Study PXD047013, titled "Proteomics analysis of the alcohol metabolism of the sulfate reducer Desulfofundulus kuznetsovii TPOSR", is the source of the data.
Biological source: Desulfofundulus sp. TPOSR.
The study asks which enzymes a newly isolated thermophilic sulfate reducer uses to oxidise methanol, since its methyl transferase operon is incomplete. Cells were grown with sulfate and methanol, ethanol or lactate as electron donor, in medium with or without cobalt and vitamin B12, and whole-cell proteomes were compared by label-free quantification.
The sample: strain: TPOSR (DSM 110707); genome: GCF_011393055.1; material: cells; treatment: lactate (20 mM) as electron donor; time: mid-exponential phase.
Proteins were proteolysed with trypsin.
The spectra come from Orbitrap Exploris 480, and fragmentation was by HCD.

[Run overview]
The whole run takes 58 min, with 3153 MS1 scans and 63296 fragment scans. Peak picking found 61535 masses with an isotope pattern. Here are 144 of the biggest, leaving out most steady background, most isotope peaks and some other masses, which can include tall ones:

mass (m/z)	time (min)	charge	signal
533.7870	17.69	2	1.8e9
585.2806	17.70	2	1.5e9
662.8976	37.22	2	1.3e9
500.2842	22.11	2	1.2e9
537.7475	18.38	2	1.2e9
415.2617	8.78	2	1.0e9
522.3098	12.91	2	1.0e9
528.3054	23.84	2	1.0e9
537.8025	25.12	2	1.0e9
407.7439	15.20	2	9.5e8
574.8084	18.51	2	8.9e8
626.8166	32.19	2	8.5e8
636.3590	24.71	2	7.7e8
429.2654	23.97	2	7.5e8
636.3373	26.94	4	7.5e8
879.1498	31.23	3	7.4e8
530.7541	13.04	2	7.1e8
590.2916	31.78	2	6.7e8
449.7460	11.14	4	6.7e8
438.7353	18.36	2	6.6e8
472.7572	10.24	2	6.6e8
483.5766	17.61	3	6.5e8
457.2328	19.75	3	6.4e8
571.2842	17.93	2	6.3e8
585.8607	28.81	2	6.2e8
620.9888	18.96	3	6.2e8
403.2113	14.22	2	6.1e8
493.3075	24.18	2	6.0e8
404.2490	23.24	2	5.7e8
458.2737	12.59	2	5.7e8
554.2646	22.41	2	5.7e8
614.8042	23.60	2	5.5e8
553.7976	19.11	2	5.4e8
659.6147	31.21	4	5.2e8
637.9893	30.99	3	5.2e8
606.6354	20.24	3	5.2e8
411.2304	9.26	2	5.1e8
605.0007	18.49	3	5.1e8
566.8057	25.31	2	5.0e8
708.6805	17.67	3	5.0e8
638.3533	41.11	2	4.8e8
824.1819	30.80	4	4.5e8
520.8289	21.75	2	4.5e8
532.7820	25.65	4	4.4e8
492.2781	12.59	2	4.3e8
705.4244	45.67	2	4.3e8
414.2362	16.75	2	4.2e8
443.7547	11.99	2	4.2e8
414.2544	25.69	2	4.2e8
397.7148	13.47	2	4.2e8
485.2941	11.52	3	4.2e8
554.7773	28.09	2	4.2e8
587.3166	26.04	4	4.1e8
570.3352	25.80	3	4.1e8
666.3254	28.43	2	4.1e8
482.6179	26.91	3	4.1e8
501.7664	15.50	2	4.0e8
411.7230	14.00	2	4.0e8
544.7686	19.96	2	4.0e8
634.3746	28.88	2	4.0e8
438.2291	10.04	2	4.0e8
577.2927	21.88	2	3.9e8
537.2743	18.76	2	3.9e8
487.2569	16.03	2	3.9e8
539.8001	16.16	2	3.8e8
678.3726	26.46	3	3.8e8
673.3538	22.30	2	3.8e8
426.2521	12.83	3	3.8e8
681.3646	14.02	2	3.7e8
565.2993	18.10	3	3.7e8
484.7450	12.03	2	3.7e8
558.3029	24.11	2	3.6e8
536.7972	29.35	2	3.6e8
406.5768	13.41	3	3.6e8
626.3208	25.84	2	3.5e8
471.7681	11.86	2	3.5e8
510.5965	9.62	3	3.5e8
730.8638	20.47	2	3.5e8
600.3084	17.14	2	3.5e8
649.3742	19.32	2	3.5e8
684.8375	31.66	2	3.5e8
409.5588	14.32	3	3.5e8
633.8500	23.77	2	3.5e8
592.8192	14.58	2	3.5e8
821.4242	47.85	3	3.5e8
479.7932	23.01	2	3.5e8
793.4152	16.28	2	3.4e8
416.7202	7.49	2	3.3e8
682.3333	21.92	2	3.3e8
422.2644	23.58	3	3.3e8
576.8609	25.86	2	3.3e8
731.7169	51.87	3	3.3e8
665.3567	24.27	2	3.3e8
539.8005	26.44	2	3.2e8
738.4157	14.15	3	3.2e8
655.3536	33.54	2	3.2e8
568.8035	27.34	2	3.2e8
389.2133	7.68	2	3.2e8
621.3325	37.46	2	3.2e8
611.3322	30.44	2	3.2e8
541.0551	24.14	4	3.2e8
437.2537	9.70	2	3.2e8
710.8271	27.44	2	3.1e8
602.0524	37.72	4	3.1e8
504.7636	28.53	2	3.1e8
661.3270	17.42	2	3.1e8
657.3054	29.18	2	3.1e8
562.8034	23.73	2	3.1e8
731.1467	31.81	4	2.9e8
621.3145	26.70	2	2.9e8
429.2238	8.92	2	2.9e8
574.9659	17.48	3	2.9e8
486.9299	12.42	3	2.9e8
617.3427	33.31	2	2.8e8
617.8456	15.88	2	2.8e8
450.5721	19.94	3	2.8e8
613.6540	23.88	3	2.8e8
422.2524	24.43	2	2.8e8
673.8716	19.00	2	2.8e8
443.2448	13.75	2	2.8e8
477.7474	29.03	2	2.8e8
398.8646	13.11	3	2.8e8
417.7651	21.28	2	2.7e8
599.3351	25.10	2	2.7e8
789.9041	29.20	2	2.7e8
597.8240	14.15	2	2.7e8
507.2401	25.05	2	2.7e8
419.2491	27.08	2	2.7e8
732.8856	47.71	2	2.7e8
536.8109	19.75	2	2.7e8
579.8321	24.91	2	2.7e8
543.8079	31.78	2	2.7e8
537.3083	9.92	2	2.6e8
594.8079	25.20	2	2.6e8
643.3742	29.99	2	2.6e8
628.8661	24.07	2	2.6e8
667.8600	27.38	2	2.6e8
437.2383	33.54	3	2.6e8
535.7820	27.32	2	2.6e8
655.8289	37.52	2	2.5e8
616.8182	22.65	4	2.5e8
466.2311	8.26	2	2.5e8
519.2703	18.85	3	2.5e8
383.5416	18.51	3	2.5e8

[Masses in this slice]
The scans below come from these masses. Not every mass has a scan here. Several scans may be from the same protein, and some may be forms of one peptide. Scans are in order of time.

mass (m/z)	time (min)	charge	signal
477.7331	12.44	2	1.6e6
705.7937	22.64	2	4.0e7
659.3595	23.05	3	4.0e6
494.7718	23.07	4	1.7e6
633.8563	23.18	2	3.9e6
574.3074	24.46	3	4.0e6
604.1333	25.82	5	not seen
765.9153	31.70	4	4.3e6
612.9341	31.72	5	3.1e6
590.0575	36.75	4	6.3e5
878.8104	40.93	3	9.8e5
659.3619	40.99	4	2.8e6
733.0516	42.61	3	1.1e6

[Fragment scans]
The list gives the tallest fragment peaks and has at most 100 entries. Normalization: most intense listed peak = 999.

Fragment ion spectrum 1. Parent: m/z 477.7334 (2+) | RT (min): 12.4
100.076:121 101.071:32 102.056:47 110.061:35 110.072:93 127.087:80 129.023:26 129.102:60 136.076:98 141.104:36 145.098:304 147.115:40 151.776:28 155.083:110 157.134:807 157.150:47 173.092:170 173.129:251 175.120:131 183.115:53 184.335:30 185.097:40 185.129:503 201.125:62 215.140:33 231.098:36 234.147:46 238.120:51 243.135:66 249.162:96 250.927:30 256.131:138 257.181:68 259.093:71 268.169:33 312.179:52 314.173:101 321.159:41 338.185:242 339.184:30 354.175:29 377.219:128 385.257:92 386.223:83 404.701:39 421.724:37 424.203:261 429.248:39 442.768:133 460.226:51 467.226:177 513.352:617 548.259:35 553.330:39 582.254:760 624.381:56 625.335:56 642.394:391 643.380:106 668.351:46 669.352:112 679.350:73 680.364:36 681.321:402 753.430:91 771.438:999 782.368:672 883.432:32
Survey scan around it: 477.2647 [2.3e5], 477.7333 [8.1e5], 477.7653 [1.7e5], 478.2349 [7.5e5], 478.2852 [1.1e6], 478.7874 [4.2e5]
Fragment assignments:
m/z 175.120: y1+ +R
m/z 338.185: y2+ +Y
m/z 467.226: y3+ +E
m/z 582.254: y4+ +D
m/z 681.321: y5+ +V
m/z 782.368: y6+ +T
m/z 883.432: y7+ +T
m/z 173.092: b2+ +AT
m/z 321.159: y2-NH3+
m/z 155.083: b2-H2O+
m/z 256.131: b3-H2O+
m/z 145.098: a2+
m/z 102.056: Imm-E
m/z 136.076: Imm-Y
Top hit: ATTVDEYR
Probability: 0.99
From: Iron-only hydrogenase maturation protein HydG (SAMN02745219_01259, A0A1M6ENG3, Desulfofundulus thermosubterraneus)

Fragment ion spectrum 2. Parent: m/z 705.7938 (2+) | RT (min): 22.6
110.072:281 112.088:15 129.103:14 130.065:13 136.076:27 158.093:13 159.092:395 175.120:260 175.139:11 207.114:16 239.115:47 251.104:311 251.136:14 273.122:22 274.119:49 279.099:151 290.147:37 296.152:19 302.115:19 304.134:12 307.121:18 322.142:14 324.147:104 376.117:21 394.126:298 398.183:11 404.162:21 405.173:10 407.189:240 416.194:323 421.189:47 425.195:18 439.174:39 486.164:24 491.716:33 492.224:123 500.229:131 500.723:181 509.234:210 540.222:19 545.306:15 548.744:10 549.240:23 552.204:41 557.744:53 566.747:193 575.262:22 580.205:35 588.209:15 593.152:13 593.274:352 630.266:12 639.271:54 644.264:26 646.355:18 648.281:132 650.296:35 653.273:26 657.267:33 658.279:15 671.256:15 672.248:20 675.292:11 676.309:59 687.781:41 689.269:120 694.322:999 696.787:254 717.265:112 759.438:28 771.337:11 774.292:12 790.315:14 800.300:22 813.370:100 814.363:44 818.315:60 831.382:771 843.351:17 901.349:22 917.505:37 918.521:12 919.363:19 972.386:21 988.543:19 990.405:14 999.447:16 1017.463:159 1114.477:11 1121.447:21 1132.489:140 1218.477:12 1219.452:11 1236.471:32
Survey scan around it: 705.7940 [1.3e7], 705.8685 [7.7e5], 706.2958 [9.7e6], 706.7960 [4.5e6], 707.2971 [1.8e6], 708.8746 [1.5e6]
Fragment assignments:
m/z 175.120: y1+ +R
m/z 290.147: y2+ +D
m/z 421.189: y3+ +M
m/z 492.224: y4+ +A
m/z 593.274: y5+ +T
m/z 694.322: y6+ +T
m/z 831.382: y7+ +H
m/z 416.194: y7++
m/z 1017.463: y8+ +W
m/z 509.234: y8++
m/z 1132.489: y9+ +D
m/z 566.747: y9++
m/z 648.281: y10++ +Y
m/z 279.099: b2+ +DY
m/z 394.126: b3+ +D
m/z 580.205: b4+ +W
m/z 717.265: b5+ +H
m/z 818.315: b6+ +T
m/z 919.363: b7+ +T
m/z 990.405: b8+ +A
m/z 1121.447: b9+ +M
m/z 1236.471: b10+ +D
m/z 158.093: y1-NH3+
m/z 273.122: y2-NH3+
m/z 404.162: y3-NH3+
m/z 575.262: y5-H2O+
m/z 676.309: y6-H2O+
m/z 813.370: y7-H2O+
m/z 814.363: y7-NH3+
m/z 407.189: y7-H2O++
m/z 999.447: y8-H2O+
m/z 500.229: y8-H2O++
m/z 500.723: y8-NH3++
m/z 1114.477: y9-H2O+
m/z 557.744: y9-H2O++
m/z 639.271: y10-H2O++
m/z 376.117: b3-H2O+
m/z 800.300: b6-H2O+
m/z 901.349: b7-H2O+
m/z 972.386: b8-H2O+
m/z 251.104: a2+
m/z 689.269: a5+
m/z 790.315: a6+
m/z 696.787: p-H2O++
m/z 239.115: int. HT
m/z 274.119: int. DW-CO
m/z 296.152: int. WH-CO
m/z 302.115: int. DW
m/z 304.134: int. TAM
m/z 324.147: int. WH
m/z 425.195: int. WHT
m/z 439.174: int. DWH
m/z 540.222: int. DWHT
m/z 110.072: Imm-H
m/z 112.088: Imm-R-NH3
m/z 136.076: Imm-Y
m/z 159.092: Imm-W
Top hit: DYDWHTTAMDR
Probability: 0.99
From: Iron-only hydrogenase maturation protein HydG (SAMN02745219_01259, A0A1M6ENG3, Desulfofundulus thermosubterraneus)

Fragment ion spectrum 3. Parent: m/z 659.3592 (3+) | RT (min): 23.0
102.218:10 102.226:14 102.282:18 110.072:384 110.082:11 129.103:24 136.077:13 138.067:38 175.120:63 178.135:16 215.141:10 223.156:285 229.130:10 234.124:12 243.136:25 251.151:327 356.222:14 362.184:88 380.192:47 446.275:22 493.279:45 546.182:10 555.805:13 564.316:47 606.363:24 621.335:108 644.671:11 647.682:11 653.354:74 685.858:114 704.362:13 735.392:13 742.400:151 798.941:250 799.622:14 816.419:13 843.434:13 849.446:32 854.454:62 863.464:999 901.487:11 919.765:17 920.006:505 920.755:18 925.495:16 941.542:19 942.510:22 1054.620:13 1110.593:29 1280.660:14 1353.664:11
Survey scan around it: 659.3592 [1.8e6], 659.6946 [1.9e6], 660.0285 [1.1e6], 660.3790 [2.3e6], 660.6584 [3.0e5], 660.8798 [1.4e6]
Fragment assignments:
m/z 175.120: y1+ +R
m/z 446.275: y4+ +TVA
m/z 704.362: y6+ +EE
m/z 564.316: y10++
m/z 621.335: y11++ +N
m/z 685.858: y12++ +E
m/z 742.400: y13++ +I
m/z 798.941: y14++ +L
m/z 863.464: y15++ +E
m/z 920.006: y16++ +L
m/z 251.151: b2+ +HL
m/z 380.192: b3+ +E
m/z 493.279: b4+ +L
m/z 606.363: b5+ +I
m/z 849.446: b7+ +EN
m/z 816.419: b14++
m/z 901.487: b16++ +VA
m/z 229.130: y2-NH3+
m/z 843.434: y7-NH3+
m/z 942.510: y8-NH3+
m/z 1110.593: y10-NH3+
m/z 555.805: y10-NH3++
m/z 854.454: y15-H2O++
m/z 362.184: b3-H2O+
m/z 223.156: a2+
m/z 653.354: p-H2O+++
m/z 215.141: int. LE-CO
m/z 243.136: int. LE
m/z 356.222: int. LEL
m/z 110.072: Imm-H
Top hit: HLELIENPAVREETVAR
Probability: 0.99
From: Iron-only hydrogenase maturation protein HydG (SAMN02745219_01259, A0A1M6ENG3, Desulfofundulus thermosubterraneus)

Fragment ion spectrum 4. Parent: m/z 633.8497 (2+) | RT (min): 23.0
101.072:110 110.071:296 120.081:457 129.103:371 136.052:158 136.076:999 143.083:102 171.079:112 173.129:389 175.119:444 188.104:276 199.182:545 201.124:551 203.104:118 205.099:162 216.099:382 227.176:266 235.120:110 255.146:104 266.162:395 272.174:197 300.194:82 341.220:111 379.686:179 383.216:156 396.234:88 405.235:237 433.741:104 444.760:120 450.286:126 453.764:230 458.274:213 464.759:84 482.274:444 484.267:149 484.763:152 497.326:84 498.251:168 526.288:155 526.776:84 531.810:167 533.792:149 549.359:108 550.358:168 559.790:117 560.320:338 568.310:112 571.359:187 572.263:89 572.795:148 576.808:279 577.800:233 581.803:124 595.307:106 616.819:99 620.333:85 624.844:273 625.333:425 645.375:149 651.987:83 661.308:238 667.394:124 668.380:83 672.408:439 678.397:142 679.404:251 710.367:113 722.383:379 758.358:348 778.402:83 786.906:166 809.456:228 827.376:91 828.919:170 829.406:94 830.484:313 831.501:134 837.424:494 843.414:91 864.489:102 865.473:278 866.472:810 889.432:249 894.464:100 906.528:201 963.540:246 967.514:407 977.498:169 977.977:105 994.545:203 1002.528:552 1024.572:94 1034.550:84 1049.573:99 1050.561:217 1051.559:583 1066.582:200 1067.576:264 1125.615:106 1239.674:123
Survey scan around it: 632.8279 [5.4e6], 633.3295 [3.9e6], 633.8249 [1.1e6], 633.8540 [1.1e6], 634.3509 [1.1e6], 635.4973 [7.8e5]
Fragment assignments:
m/z 175.119: y1+ +R
m/z 272.174: y2+ +P
m/z 458.274: y4+ +SV
m/z 571.359: y5+ +I
m/z 672.408: y6+ +T
m/z 809.456: y7+ +H
m/z 405.235: y7++
m/z 906.528: y8+ +P
m/z 453.764: y8++
m/z 963.540: y9+ +G
m/z 482.274: y9++
m/z 531.810: y10++ +V
m/z 560.320: y11++ +G
m/z 205.099: b2+ +FG
m/z 595.307: b6+
m/z 255.146: y2-NH3+
m/z 396.234: y7-H2O++
m/z 444.760: y8-H2O++
m/z 624.844: p-H2O++
m/z 625.333: p-NH3++
m/z 300.194: int. ISV
m/z 110.071: Imm-H
m/z 120.081: Imm-F
Top hit: FGVGPHTISVPR
Probability: 0.90
From: Iron-only hydrogenase maturation protein HydG (SAMN02745219_01259, A0A1M6ENG3, Desulfofundulus thermosubterraneus)

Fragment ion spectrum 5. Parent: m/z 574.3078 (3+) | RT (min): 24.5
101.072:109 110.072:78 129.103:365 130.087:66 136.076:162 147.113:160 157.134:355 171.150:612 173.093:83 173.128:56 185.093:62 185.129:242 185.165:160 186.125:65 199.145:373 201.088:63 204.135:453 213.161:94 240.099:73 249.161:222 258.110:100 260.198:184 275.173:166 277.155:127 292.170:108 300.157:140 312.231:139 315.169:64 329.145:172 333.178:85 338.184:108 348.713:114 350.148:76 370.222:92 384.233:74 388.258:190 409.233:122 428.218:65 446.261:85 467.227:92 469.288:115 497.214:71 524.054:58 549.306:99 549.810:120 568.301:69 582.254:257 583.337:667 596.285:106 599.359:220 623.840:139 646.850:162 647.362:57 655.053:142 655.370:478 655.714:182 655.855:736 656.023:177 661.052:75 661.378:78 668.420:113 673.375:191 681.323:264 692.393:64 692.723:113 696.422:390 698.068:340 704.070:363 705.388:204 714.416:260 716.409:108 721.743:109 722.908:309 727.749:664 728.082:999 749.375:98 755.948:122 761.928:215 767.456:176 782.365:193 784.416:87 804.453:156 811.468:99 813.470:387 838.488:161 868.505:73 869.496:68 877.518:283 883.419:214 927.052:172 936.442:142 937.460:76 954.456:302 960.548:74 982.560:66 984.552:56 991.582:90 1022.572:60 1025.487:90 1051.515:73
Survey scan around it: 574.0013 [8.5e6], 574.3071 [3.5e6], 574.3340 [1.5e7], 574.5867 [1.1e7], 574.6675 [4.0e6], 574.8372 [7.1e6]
Relative to scan 1, the neutral mass is about 766.45 Da heavier. Shared peaks include that scan's y2+, y3+, y4+, y5+, y6+ and y7+.
Fragment assignments:
m/z 338.184: y2+ +YR
m/z 467.227: y3+ +E
m/z 582.254: y4+ +D
m/z 681.323: y5+ +V
m/z 782.365: y6+ +T
m/z 883.419: y7+ +T
m/z 954.456: y8+ +A
m/z 1025.487: y9+ +A
m/z 370.222: b3+ +RVN
m/z 469.288: b4+ +V
m/z 583.337: b5+ +N
m/z 292.170: b5++
m/z 696.422: b6+ +I
m/z 348.713: b6++
m/z 767.456: b7+ +A
m/z 384.233: b7++
m/z 838.488: b8+ +A
m/z 936.442: y8-H2O+
m/z 1022.572: b10-H2O+
m/z 668.420: a6+
m/z 568.301: p-H2O+++
m/z 136.076: Imm-Y
Top hit: RVNVNIAATTVDEYR
Probability: 0.99
From: Iron-only hydrogenase maturation protein HydG (SAMN02745219_01259, A0A1M6ENG3, Desulfofundulus thermosubterraneus)

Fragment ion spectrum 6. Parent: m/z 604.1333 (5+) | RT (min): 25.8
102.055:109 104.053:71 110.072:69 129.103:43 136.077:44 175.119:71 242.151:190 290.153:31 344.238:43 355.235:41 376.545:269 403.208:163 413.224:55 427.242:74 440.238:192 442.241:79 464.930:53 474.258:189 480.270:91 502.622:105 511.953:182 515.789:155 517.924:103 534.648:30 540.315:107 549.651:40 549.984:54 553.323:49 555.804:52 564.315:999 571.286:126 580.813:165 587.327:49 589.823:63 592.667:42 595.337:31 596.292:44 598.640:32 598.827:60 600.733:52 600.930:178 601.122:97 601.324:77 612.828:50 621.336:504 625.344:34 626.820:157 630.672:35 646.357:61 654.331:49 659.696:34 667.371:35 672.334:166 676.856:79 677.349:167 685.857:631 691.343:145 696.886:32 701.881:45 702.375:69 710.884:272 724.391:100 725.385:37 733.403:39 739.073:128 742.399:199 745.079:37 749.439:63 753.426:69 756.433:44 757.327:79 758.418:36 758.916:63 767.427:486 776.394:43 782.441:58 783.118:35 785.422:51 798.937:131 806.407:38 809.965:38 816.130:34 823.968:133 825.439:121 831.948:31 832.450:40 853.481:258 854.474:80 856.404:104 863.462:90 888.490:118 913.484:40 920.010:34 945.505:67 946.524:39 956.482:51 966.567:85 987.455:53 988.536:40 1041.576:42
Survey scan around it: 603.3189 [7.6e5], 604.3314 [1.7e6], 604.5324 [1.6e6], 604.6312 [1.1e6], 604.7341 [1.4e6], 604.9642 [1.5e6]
Fragment assignments:
m/z 175.119: y1+ +R
m/z 480.270: y8++
m/z 515.789: y9++ +A
m/z 564.315: y10++ +P
m/z 376.545: y10+++
m/z 621.336: y11++ +N
m/z 685.857: y12++ +E
m/z 742.399: y13++ +I
m/z 798.937: y14++ +L
m/z 863.462: y15++ +E
m/z 920.010: y16++ +L
m/z 988.536: y17++ +H
m/z 782.441: y20+++ +IQK
m/z 816.130: y21+++ +T
m/z 571.286: b5+
m/z 672.334: b6+ +T
m/z 785.422: b7+ +I
m/z 913.484: b8+ +Q
m/z 1041.576: b9+ +K
m/z 589.823: b10++ +H
m/z 646.357: b11++ +L
m/z 710.884: b12++ +E
m/z 474.258: b12+++
m/z 767.427: b13++ +L
m/z 511.953: b13+++
m/z 823.968: b14++ +I
m/z 549.651: b14+++
m/z 888.490: b15++ +E
m/z 592.667: b15+++
m/z 945.505: b16++ +N
m/z 630.672: b16+++
m/z 555.804: y10-NH3++
m/z 612.828: y11-NH3++
m/z 676.856: y12-H2O++
m/z 677.349: y12-NH3++
m/z 733.403: y13-H2O++
m/z 854.474: y15-H2O++
m/z 580.813: b10-H2O++
m/z 701.881: b12-H2O++
m/z 702.375: b12-NH3++
m/z 758.418: b13-H2O++
m/z 758.916: b13-NH3++
m/z 600.733: p-NH3^5
m/z 242.151: int. IQ
m/z 102.055: Imm-E
m/z 110.072: Imm-H
m/z 549.984: b14+++ isotope
m/z 600.930: p-NH3^5 isotope
Top hit: QVGE(me)E(me)TIQKHLELIENPAVREETVAR
Probability: 0.45
Next best: QVGE(me)ETIQK(me)HLELIENPAVREETVAR [0.10]; QVGEE(me)TIQK(me)HLELIENPAVREETVAR [0.10]; something unlisted [0.35]
Same sequence; the site is what is uncertain.
From: Iron-only hydrogenase maturation protein HydG (SAMN02745219_01259, A0A1M6ENG3, Desulfofundulus thermosubterraneus), if the peptide is right

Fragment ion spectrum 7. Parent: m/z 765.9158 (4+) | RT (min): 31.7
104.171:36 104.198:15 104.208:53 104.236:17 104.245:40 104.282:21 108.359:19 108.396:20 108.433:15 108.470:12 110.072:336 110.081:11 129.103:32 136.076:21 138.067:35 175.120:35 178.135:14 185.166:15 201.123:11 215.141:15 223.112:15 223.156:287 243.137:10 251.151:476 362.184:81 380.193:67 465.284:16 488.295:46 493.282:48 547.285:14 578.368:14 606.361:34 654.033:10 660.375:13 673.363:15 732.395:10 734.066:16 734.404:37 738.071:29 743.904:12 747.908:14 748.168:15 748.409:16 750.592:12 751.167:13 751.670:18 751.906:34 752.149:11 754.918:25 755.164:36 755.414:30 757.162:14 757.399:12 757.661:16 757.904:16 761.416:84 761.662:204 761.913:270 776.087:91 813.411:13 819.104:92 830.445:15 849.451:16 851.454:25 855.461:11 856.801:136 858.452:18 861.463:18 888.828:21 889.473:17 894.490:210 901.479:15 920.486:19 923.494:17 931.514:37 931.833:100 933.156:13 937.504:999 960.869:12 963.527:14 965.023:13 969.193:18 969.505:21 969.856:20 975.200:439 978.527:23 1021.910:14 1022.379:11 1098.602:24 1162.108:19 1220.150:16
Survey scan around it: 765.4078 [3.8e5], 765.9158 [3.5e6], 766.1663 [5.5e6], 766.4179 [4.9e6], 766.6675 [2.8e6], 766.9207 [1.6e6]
Compared with scan 3, this peptide measures about 1084.58 Da heavier. Shared peaks include that scan's b2+, b3+, b4+, b5+, b7+, b16++ and y1+.
Fragment assignments:
m/z 175.120: y1+ +R
m/z 488.295: y4+ +KGQ
m/z 861.463: y7+ +MIE
m/z 830.445: y14++
m/z 738.071: y19+++
m/z 776.087: y20+++ +N
m/z 819.104: y21+++ +E
m/z 856.801: y22+++ +I
m/z 894.490: y23+++ +L
m/z 937.504: y24+++ +E
m/z 975.200: y25+++ +L
m/z 251.151: b2+ +HL
m/z 380.193: b3+ +E
m/z 493.282: b4+ +L
m/z 606.361: b5+ +I
m/z 849.451: b7+ +EN
m/z 901.479: b16++
m/z 734.066: b19+++ +RLE
m/z 858.452: b22+++ +MIE
m/z 362.184: b3-H2O+
m/z 1098.602: b10-H2O+
m/z 757.399: b13-NH3++
m/z 223.156: a2+
m/z 465.284: a4+
m/z 578.368: a5+
m/z 761.416: p-H2O++++
m/z 761.662: p-NH3++++
m/z 201.123: int. TV
m/z 215.141: int. LE-CO
m/z 243.137: int. LE
m/z 110.072: Imm-H
m/z 734.404: b19+++ isotope
m/z 757.904: b13-NH3++ isotope
m/z 761.913: p-NH3++++ isotope
Top hit: HLELIENPAVREETVARLEMIEKGQR
Probability: 0.90
From: Iron-only hydrogenase maturation protein HydG (SAMN02745219_01259, A0A1M6ENG3, Desulfofundulus thermosubterraneus)

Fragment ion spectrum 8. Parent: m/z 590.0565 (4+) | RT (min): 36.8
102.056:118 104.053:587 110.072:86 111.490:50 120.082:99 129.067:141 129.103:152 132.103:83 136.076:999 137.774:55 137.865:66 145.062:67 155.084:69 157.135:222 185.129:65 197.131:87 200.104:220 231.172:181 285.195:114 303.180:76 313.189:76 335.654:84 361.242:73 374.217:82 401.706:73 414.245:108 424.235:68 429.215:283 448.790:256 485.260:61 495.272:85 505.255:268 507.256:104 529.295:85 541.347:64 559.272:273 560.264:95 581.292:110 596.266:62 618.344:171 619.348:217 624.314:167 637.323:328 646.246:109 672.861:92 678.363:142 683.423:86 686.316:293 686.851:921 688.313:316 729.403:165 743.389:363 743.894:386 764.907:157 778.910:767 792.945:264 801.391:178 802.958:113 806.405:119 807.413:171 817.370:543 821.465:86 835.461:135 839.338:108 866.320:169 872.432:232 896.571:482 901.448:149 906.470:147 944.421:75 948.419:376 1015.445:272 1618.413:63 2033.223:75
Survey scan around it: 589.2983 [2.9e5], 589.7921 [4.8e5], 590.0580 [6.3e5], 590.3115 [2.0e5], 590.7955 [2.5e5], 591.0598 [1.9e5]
Fragment assignments:
m/z 559.272: y5+
m/z 688.313: y6+ +E
m/z 801.391: y7+ +L
m/z 872.432: y8+ +A
m/z 637.323: b10++
m/z 686.851: b11++ +V
m/z 743.389: b12++ +I
m/z 778.910: b13++ +A
m/z 835.461: b14++ +L
m/z 129.103: y1-H2O+
m/z 335.654: y6-H2O++
m/z 485.260: b4-NH3+
m/z 102.056: Imm-E
m/z 104.053: Imm-M
m/z 110.072: Imm-H
m/z 743.894: b12++ isotope
Top hit: RLTMEEIRDEVIALESMGHK
Probability: 0.90
From: Iron-only hydrogenase maturation protein HydG (SAMN02745219_01259, A0A1M6ENG3, Desulfofundulus thermosubterraneus)

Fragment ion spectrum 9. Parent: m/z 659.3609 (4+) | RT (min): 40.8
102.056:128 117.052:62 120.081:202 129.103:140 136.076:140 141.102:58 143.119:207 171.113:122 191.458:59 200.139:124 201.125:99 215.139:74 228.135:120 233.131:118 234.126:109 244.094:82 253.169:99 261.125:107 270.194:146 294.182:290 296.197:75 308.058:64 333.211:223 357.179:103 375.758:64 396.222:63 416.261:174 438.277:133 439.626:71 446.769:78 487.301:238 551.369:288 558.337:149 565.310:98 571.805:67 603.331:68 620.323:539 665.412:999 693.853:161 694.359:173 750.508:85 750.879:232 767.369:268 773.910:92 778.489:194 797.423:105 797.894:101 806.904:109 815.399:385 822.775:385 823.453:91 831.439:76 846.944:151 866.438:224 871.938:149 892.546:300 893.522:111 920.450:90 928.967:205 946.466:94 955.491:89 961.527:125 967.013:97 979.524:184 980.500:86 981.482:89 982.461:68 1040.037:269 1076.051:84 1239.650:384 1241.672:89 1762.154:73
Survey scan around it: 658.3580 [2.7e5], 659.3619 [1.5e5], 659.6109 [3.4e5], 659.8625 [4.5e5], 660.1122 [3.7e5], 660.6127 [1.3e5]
Fragment assignments:
m/z 294.182: y2+ +FK
m/z 565.310: y4+ +RD
m/z 767.369: y6+ +SD
m/z 866.438: y7+ +V
m/z 979.524: y8+ +L
m/z 571.805: y9++ +Y
m/z 1239.650: y10+ +P
m/z 620.323: y10++
m/z 693.853: y11++ +F
m/z 750.879: y12++ +N
m/z 815.399: y13++ +E
m/z 871.938: y14++ +L
m/z 928.967: y15++ +N
m/z 270.194: b2+ +LR
m/z 438.277: b4+ +PA
m/z 551.369: b5+ +L
m/z 665.412: b6+ +N
m/z 333.211: b6++
m/z 778.489: b7+ +I
m/z 892.546: b8+ +N
m/z 446.769: b8++
m/z 129.103: y1-H2O+
m/z 961.527: y8-H2O+
m/z 920.450: y15-NH3++
m/z 253.169: b2-NH3+
m/z 200.139: int. LN-CO
m/z 228.135: int. LN
m/z 233.131: int. PY-CO
m/z 244.094: int. EN
m/z 261.125: int. PY
m/z 357.179: int. NLE
m/z 396.222: int. PALN
m/z 102.056: Imm-E
m/z 120.081: Imm-F
m/z 136.076: Imm-Y
m/z 694.359: y11++ isotope
Top hit: LRPALNINLENFPYLVSDRDFK
Probability: 0.99
From: Iron-only hydrogenase maturation protein HydG (SAMN02745219_01259, A0A1M6ENG3, Desulfofundulus thermosubterraneus)

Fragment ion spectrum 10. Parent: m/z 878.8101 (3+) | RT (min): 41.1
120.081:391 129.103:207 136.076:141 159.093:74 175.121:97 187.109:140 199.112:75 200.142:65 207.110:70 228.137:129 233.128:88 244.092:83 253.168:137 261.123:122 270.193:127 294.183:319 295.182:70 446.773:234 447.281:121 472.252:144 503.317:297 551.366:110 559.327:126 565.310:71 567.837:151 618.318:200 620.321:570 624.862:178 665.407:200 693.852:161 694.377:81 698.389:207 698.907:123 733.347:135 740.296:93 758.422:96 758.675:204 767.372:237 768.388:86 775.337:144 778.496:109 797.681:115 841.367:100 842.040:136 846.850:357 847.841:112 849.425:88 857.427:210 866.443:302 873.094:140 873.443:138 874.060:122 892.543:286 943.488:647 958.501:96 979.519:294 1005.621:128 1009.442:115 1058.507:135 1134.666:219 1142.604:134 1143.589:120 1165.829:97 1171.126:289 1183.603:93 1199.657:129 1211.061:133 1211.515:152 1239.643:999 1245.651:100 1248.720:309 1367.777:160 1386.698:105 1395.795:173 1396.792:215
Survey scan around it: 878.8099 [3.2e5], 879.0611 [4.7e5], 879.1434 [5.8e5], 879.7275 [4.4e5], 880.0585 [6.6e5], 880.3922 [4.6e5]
The same neutral mass as scan 9, in a different charge state and at about the same time. Recurring here: that scan's y2+, y4+, y6+, y7+, y8+, y10+, y10++ and y11++.
Fragment assignments:
m/z 294.183: y2+ +FK
m/z 565.310: y4+ +RD
m/z 767.372: y6+ +SD
m/z 866.443: y7+ +V
m/z 979.519: y8+ +L
m/z 1142.604: y9+ +Y
m/z 1239.643: y10+ +P
m/z 620.321: y10++
m/z 1386.698: y11+ +F
m/z 693.852: y11++
m/z 270.193: b2+ +LR
m/z 551.366: b5+ +PAL
m/z 665.407: b6+ +N
m/z 778.496: b7+ +I
m/z 892.543: b8+ +N
m/z 446.773: b8++
m/z 1005.621: b9+ +L
m/z 503.317: b9++
m/z 1134.666: b10+ +E
m/z 567.837: b10++
m/z 1248.720: b11+ +N
m/z 624.862: b11++
m/z 1395.795: b12+ +F
m/z 698.389: b12++
m/z 1171.126: b20++
m/z 129.103: y1-H2O+
m/z 849.425: y7-NH3+
m/z 253.168: b2-NH3+
m/z 175.121: b3-H2O++
m/z 559.327: b10-NH3++
m/z 1367.777: a12+
m/z 187.109: int. VS
m/z 233.128: int. PY-CO
m/z 244.092: int. EN
m/z 261.123: int. PY
m/z 120.081: Imm-F
m/z 136.076: Imm-Y
m/z 1396.792: b12+ isotope
Top hit: LRPALNINLENFPYLVSDRDFK
Probability: 0.99
From: Iron-only hydrogenase maturation protein HydG (SAMN02745219_01259, A0A1M6ENG3, Desulfofundulus thermosubterraneus)

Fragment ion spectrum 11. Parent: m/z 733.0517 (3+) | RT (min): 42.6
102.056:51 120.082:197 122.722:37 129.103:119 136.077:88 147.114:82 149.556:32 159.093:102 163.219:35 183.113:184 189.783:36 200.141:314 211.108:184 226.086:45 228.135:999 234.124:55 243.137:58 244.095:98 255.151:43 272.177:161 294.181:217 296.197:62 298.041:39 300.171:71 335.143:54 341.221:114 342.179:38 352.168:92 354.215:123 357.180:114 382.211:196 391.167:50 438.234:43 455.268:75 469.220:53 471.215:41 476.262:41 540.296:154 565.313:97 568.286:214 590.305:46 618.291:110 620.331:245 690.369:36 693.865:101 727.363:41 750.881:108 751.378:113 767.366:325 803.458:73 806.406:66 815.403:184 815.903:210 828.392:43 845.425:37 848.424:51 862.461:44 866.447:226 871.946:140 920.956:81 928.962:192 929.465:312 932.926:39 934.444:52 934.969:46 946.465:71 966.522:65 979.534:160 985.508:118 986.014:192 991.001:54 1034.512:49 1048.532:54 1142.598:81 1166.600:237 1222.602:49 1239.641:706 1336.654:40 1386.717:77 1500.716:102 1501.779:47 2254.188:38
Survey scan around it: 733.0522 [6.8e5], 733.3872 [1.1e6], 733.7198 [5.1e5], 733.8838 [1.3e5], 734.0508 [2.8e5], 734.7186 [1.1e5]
Against scan 10, the neutral mass is about 437.28 Da lighter. Recurring here: scan 10's y6+, y7+, y8+, y9+, y10+, y10++, y11+ and y11++. Shifted by that mass: that scan's b6+ to 228.135 (b2+ here), b7+ to 341.221 (b3+ here), b8+ to 455.268 (b4+ here).
Fragment assignments:
m/z 147.114: y1+ +K
m/z 294.181: y2+ +F
m/z 565.313: y4+ +RD
m/z 767.366: y6+ +SD
m/z 866.447: y7+ +V
m/z 979.534: y8+ +L
m/z 1142.598: y9+ +Y
m/z 1239.641: y10+ +P
m/z 620.331: y10++
m/z 1386.717: y11+ +F
m/z 693.865: y11++
m/z 750.881: y12++ +N
m/z 815.403: y13++ +E
m/z 871.946: y14++ +L
m/z 928.962: y15++ +N
m/z 985.508: y16++ +I
m/z 228.135: b2+ +LN
m/z 341.221: b3+ +I
m/z 455.268: b4+ +N
m/z 129.103: y1-H2O+
m/z 848.424: y7-H2O+
m/z 1222.602: y10-NH3+
m/z 806.406: y13-H2O++
m/z 211.108: b2-NH3+
m/z 438.234: b4-NH3+
m/z 200.141: a2+
m/z 727.363: p-NH3+++
m/z 226.086: int. EN-H2O
m/z 243.137: int. LE
m/z 244.095: int. EN
m/z 342.179: int. NIN
m/z 357.180: int. NLE
m/z 391.167: int. ENF
m/z 102.056: Imm-E
m/z 120.082: Imm-F
m/z 136.077: Imm-Y
m/z 751.378: y12++ isotope
m/z 815.903: y13++ isotope
m/z 929.465: y15++ isotope
m/z 986.014: y16++ isotope
Top hit: LNINLENFPYLVSDRDFK
Probability: 0.99
From: Iron-only hydrogenase maturation protein HydG (SAMN02745219_01259, A0A1M6ENG3, Desulfofundulus thermosubterraneus)

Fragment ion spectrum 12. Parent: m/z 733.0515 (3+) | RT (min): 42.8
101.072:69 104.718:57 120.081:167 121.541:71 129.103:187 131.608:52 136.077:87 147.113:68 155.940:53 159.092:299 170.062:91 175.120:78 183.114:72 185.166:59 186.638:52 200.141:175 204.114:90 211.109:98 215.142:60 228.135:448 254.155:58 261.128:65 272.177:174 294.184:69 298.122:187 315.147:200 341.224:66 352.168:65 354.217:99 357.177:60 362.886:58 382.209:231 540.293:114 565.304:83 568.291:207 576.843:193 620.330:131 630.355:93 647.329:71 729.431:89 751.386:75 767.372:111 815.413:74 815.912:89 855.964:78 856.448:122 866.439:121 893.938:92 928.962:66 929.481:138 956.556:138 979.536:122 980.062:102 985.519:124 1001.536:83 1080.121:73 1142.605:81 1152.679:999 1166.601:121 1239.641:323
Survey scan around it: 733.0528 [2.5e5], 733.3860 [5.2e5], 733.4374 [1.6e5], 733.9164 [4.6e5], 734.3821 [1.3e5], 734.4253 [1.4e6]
Same precursor as scan 11 and at about the same time. Recurring here: that scan's y7+, y8+, y9+, y10+, y10++, y13++, y15++ and y16++.
Fragment assignments:
m/z 147.113: y1+ +K
m/z 294.184: y2+ +F
m/z 565.304: y4+ +RD
m/z 767.372: y6+ +SD
m/z 866.439: y7+ +V
m/z 979.536: y8+ +L
m/z 1142.605: y9+ +Y
m/z 1239.641: y10+ +P
m/z 620.330: y10++
m/z 815.413: y13++ +ENF
m/z 928.962: y15++ +NL
m/z 985.519: y16++ +I
m/z 228.135: b2+ +LN
m/z 341.224: b3+ +I
m/z 129.103: y1-H2O+
m/z 211.109: b2-NH3+
m/z 200.141: a2+
m/z 357.177: int. NLE
m/z 120.081: Imm-F
m/z 136.077: Imm-Y
m/z 815.912: y13++ isotope
Top hit: LNINLENFPYLVSDRDFK
Probability: 0.99
From: Iron-only hydrogenase maturation protein HydG (SAMN02745219_01259, A0A1M6ENG3, Desulfofundulus thermosubterraneus)

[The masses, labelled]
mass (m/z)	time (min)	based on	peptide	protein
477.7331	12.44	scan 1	ATTVDEYR	Iron-only hydrogenase maturation protein HydG (A0A1M6ENG3)
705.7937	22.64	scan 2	DYDWHTTAMDR	Iron-only hydrogenase maturation protein HydG (A0A1M6ENG3)
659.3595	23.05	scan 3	HLELIENPAVREETVAR	Iron-only hydrogenase maturation protein HydG (A0A1M6ENG3)
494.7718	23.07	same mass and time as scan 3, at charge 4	HLELIENPAVREETVAR	Iron-only hydrogenase maturation protein HydG (A0A1M6ENG3)
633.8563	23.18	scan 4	FGVGPHTISVPR	Iron-only hydrogenase maturation protein HydG (A0A1M6ENG3)
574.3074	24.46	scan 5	RVNVNIAATTVDEYR	Iron-only hydrogenase maturation protein HydG (A0A1M6ENG3)
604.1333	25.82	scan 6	QVGE(me)E(me)TIQKHLELIENPAVREETVAR (only a guess)	Iron-only hydrogenase maturation protein HydG (A0A1M6ENG3), if the peptide is right
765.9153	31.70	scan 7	HLELIENPAVREETVARLEMIEKGQR	Iron-only hydrogenase maturation protein HydG (A0A1M6ENG3)
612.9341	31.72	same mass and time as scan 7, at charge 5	HLELIENPAVREETVARLEMIEKGQR	Iron-only hydrogenase maturation protein HydG (A0A1M6ENG3)
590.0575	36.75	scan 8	RLTMEEIRDEVIALESMGHK	Iron-only hydrogenase maturation protein HydG (A0A1M6ENG3)
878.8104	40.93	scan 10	LRPALNINLENFPYLVSDRDFK	Iron-only hydrogenase maturation protein HydG (A0A1M6ENG3)
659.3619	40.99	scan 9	LRPALNINLENFPYLVSDRDFK	Iron-only hydrogenase maturation protein HydG (A0A1M6ENG3)
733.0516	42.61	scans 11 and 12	LNINLENFPYLVSDRDFK	Iron-only hydrogenase maturation protein HydG (A0A1M6ENG3)

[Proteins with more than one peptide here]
- Scans 1, 2, 3, 4, 5, 7, 8, 9, 10, 11 and 12: 9 peptides of Iron-only hydrogenase maturation protein HydG (SAMN02745219_01259, A0A1M6ENG3, Desulfofundulus thermosubterraneus). These scans cover residues 110-129, 166-180, 213-223, 261-294 and 441-466 of its 470 residues. Scan 6 may belong here too.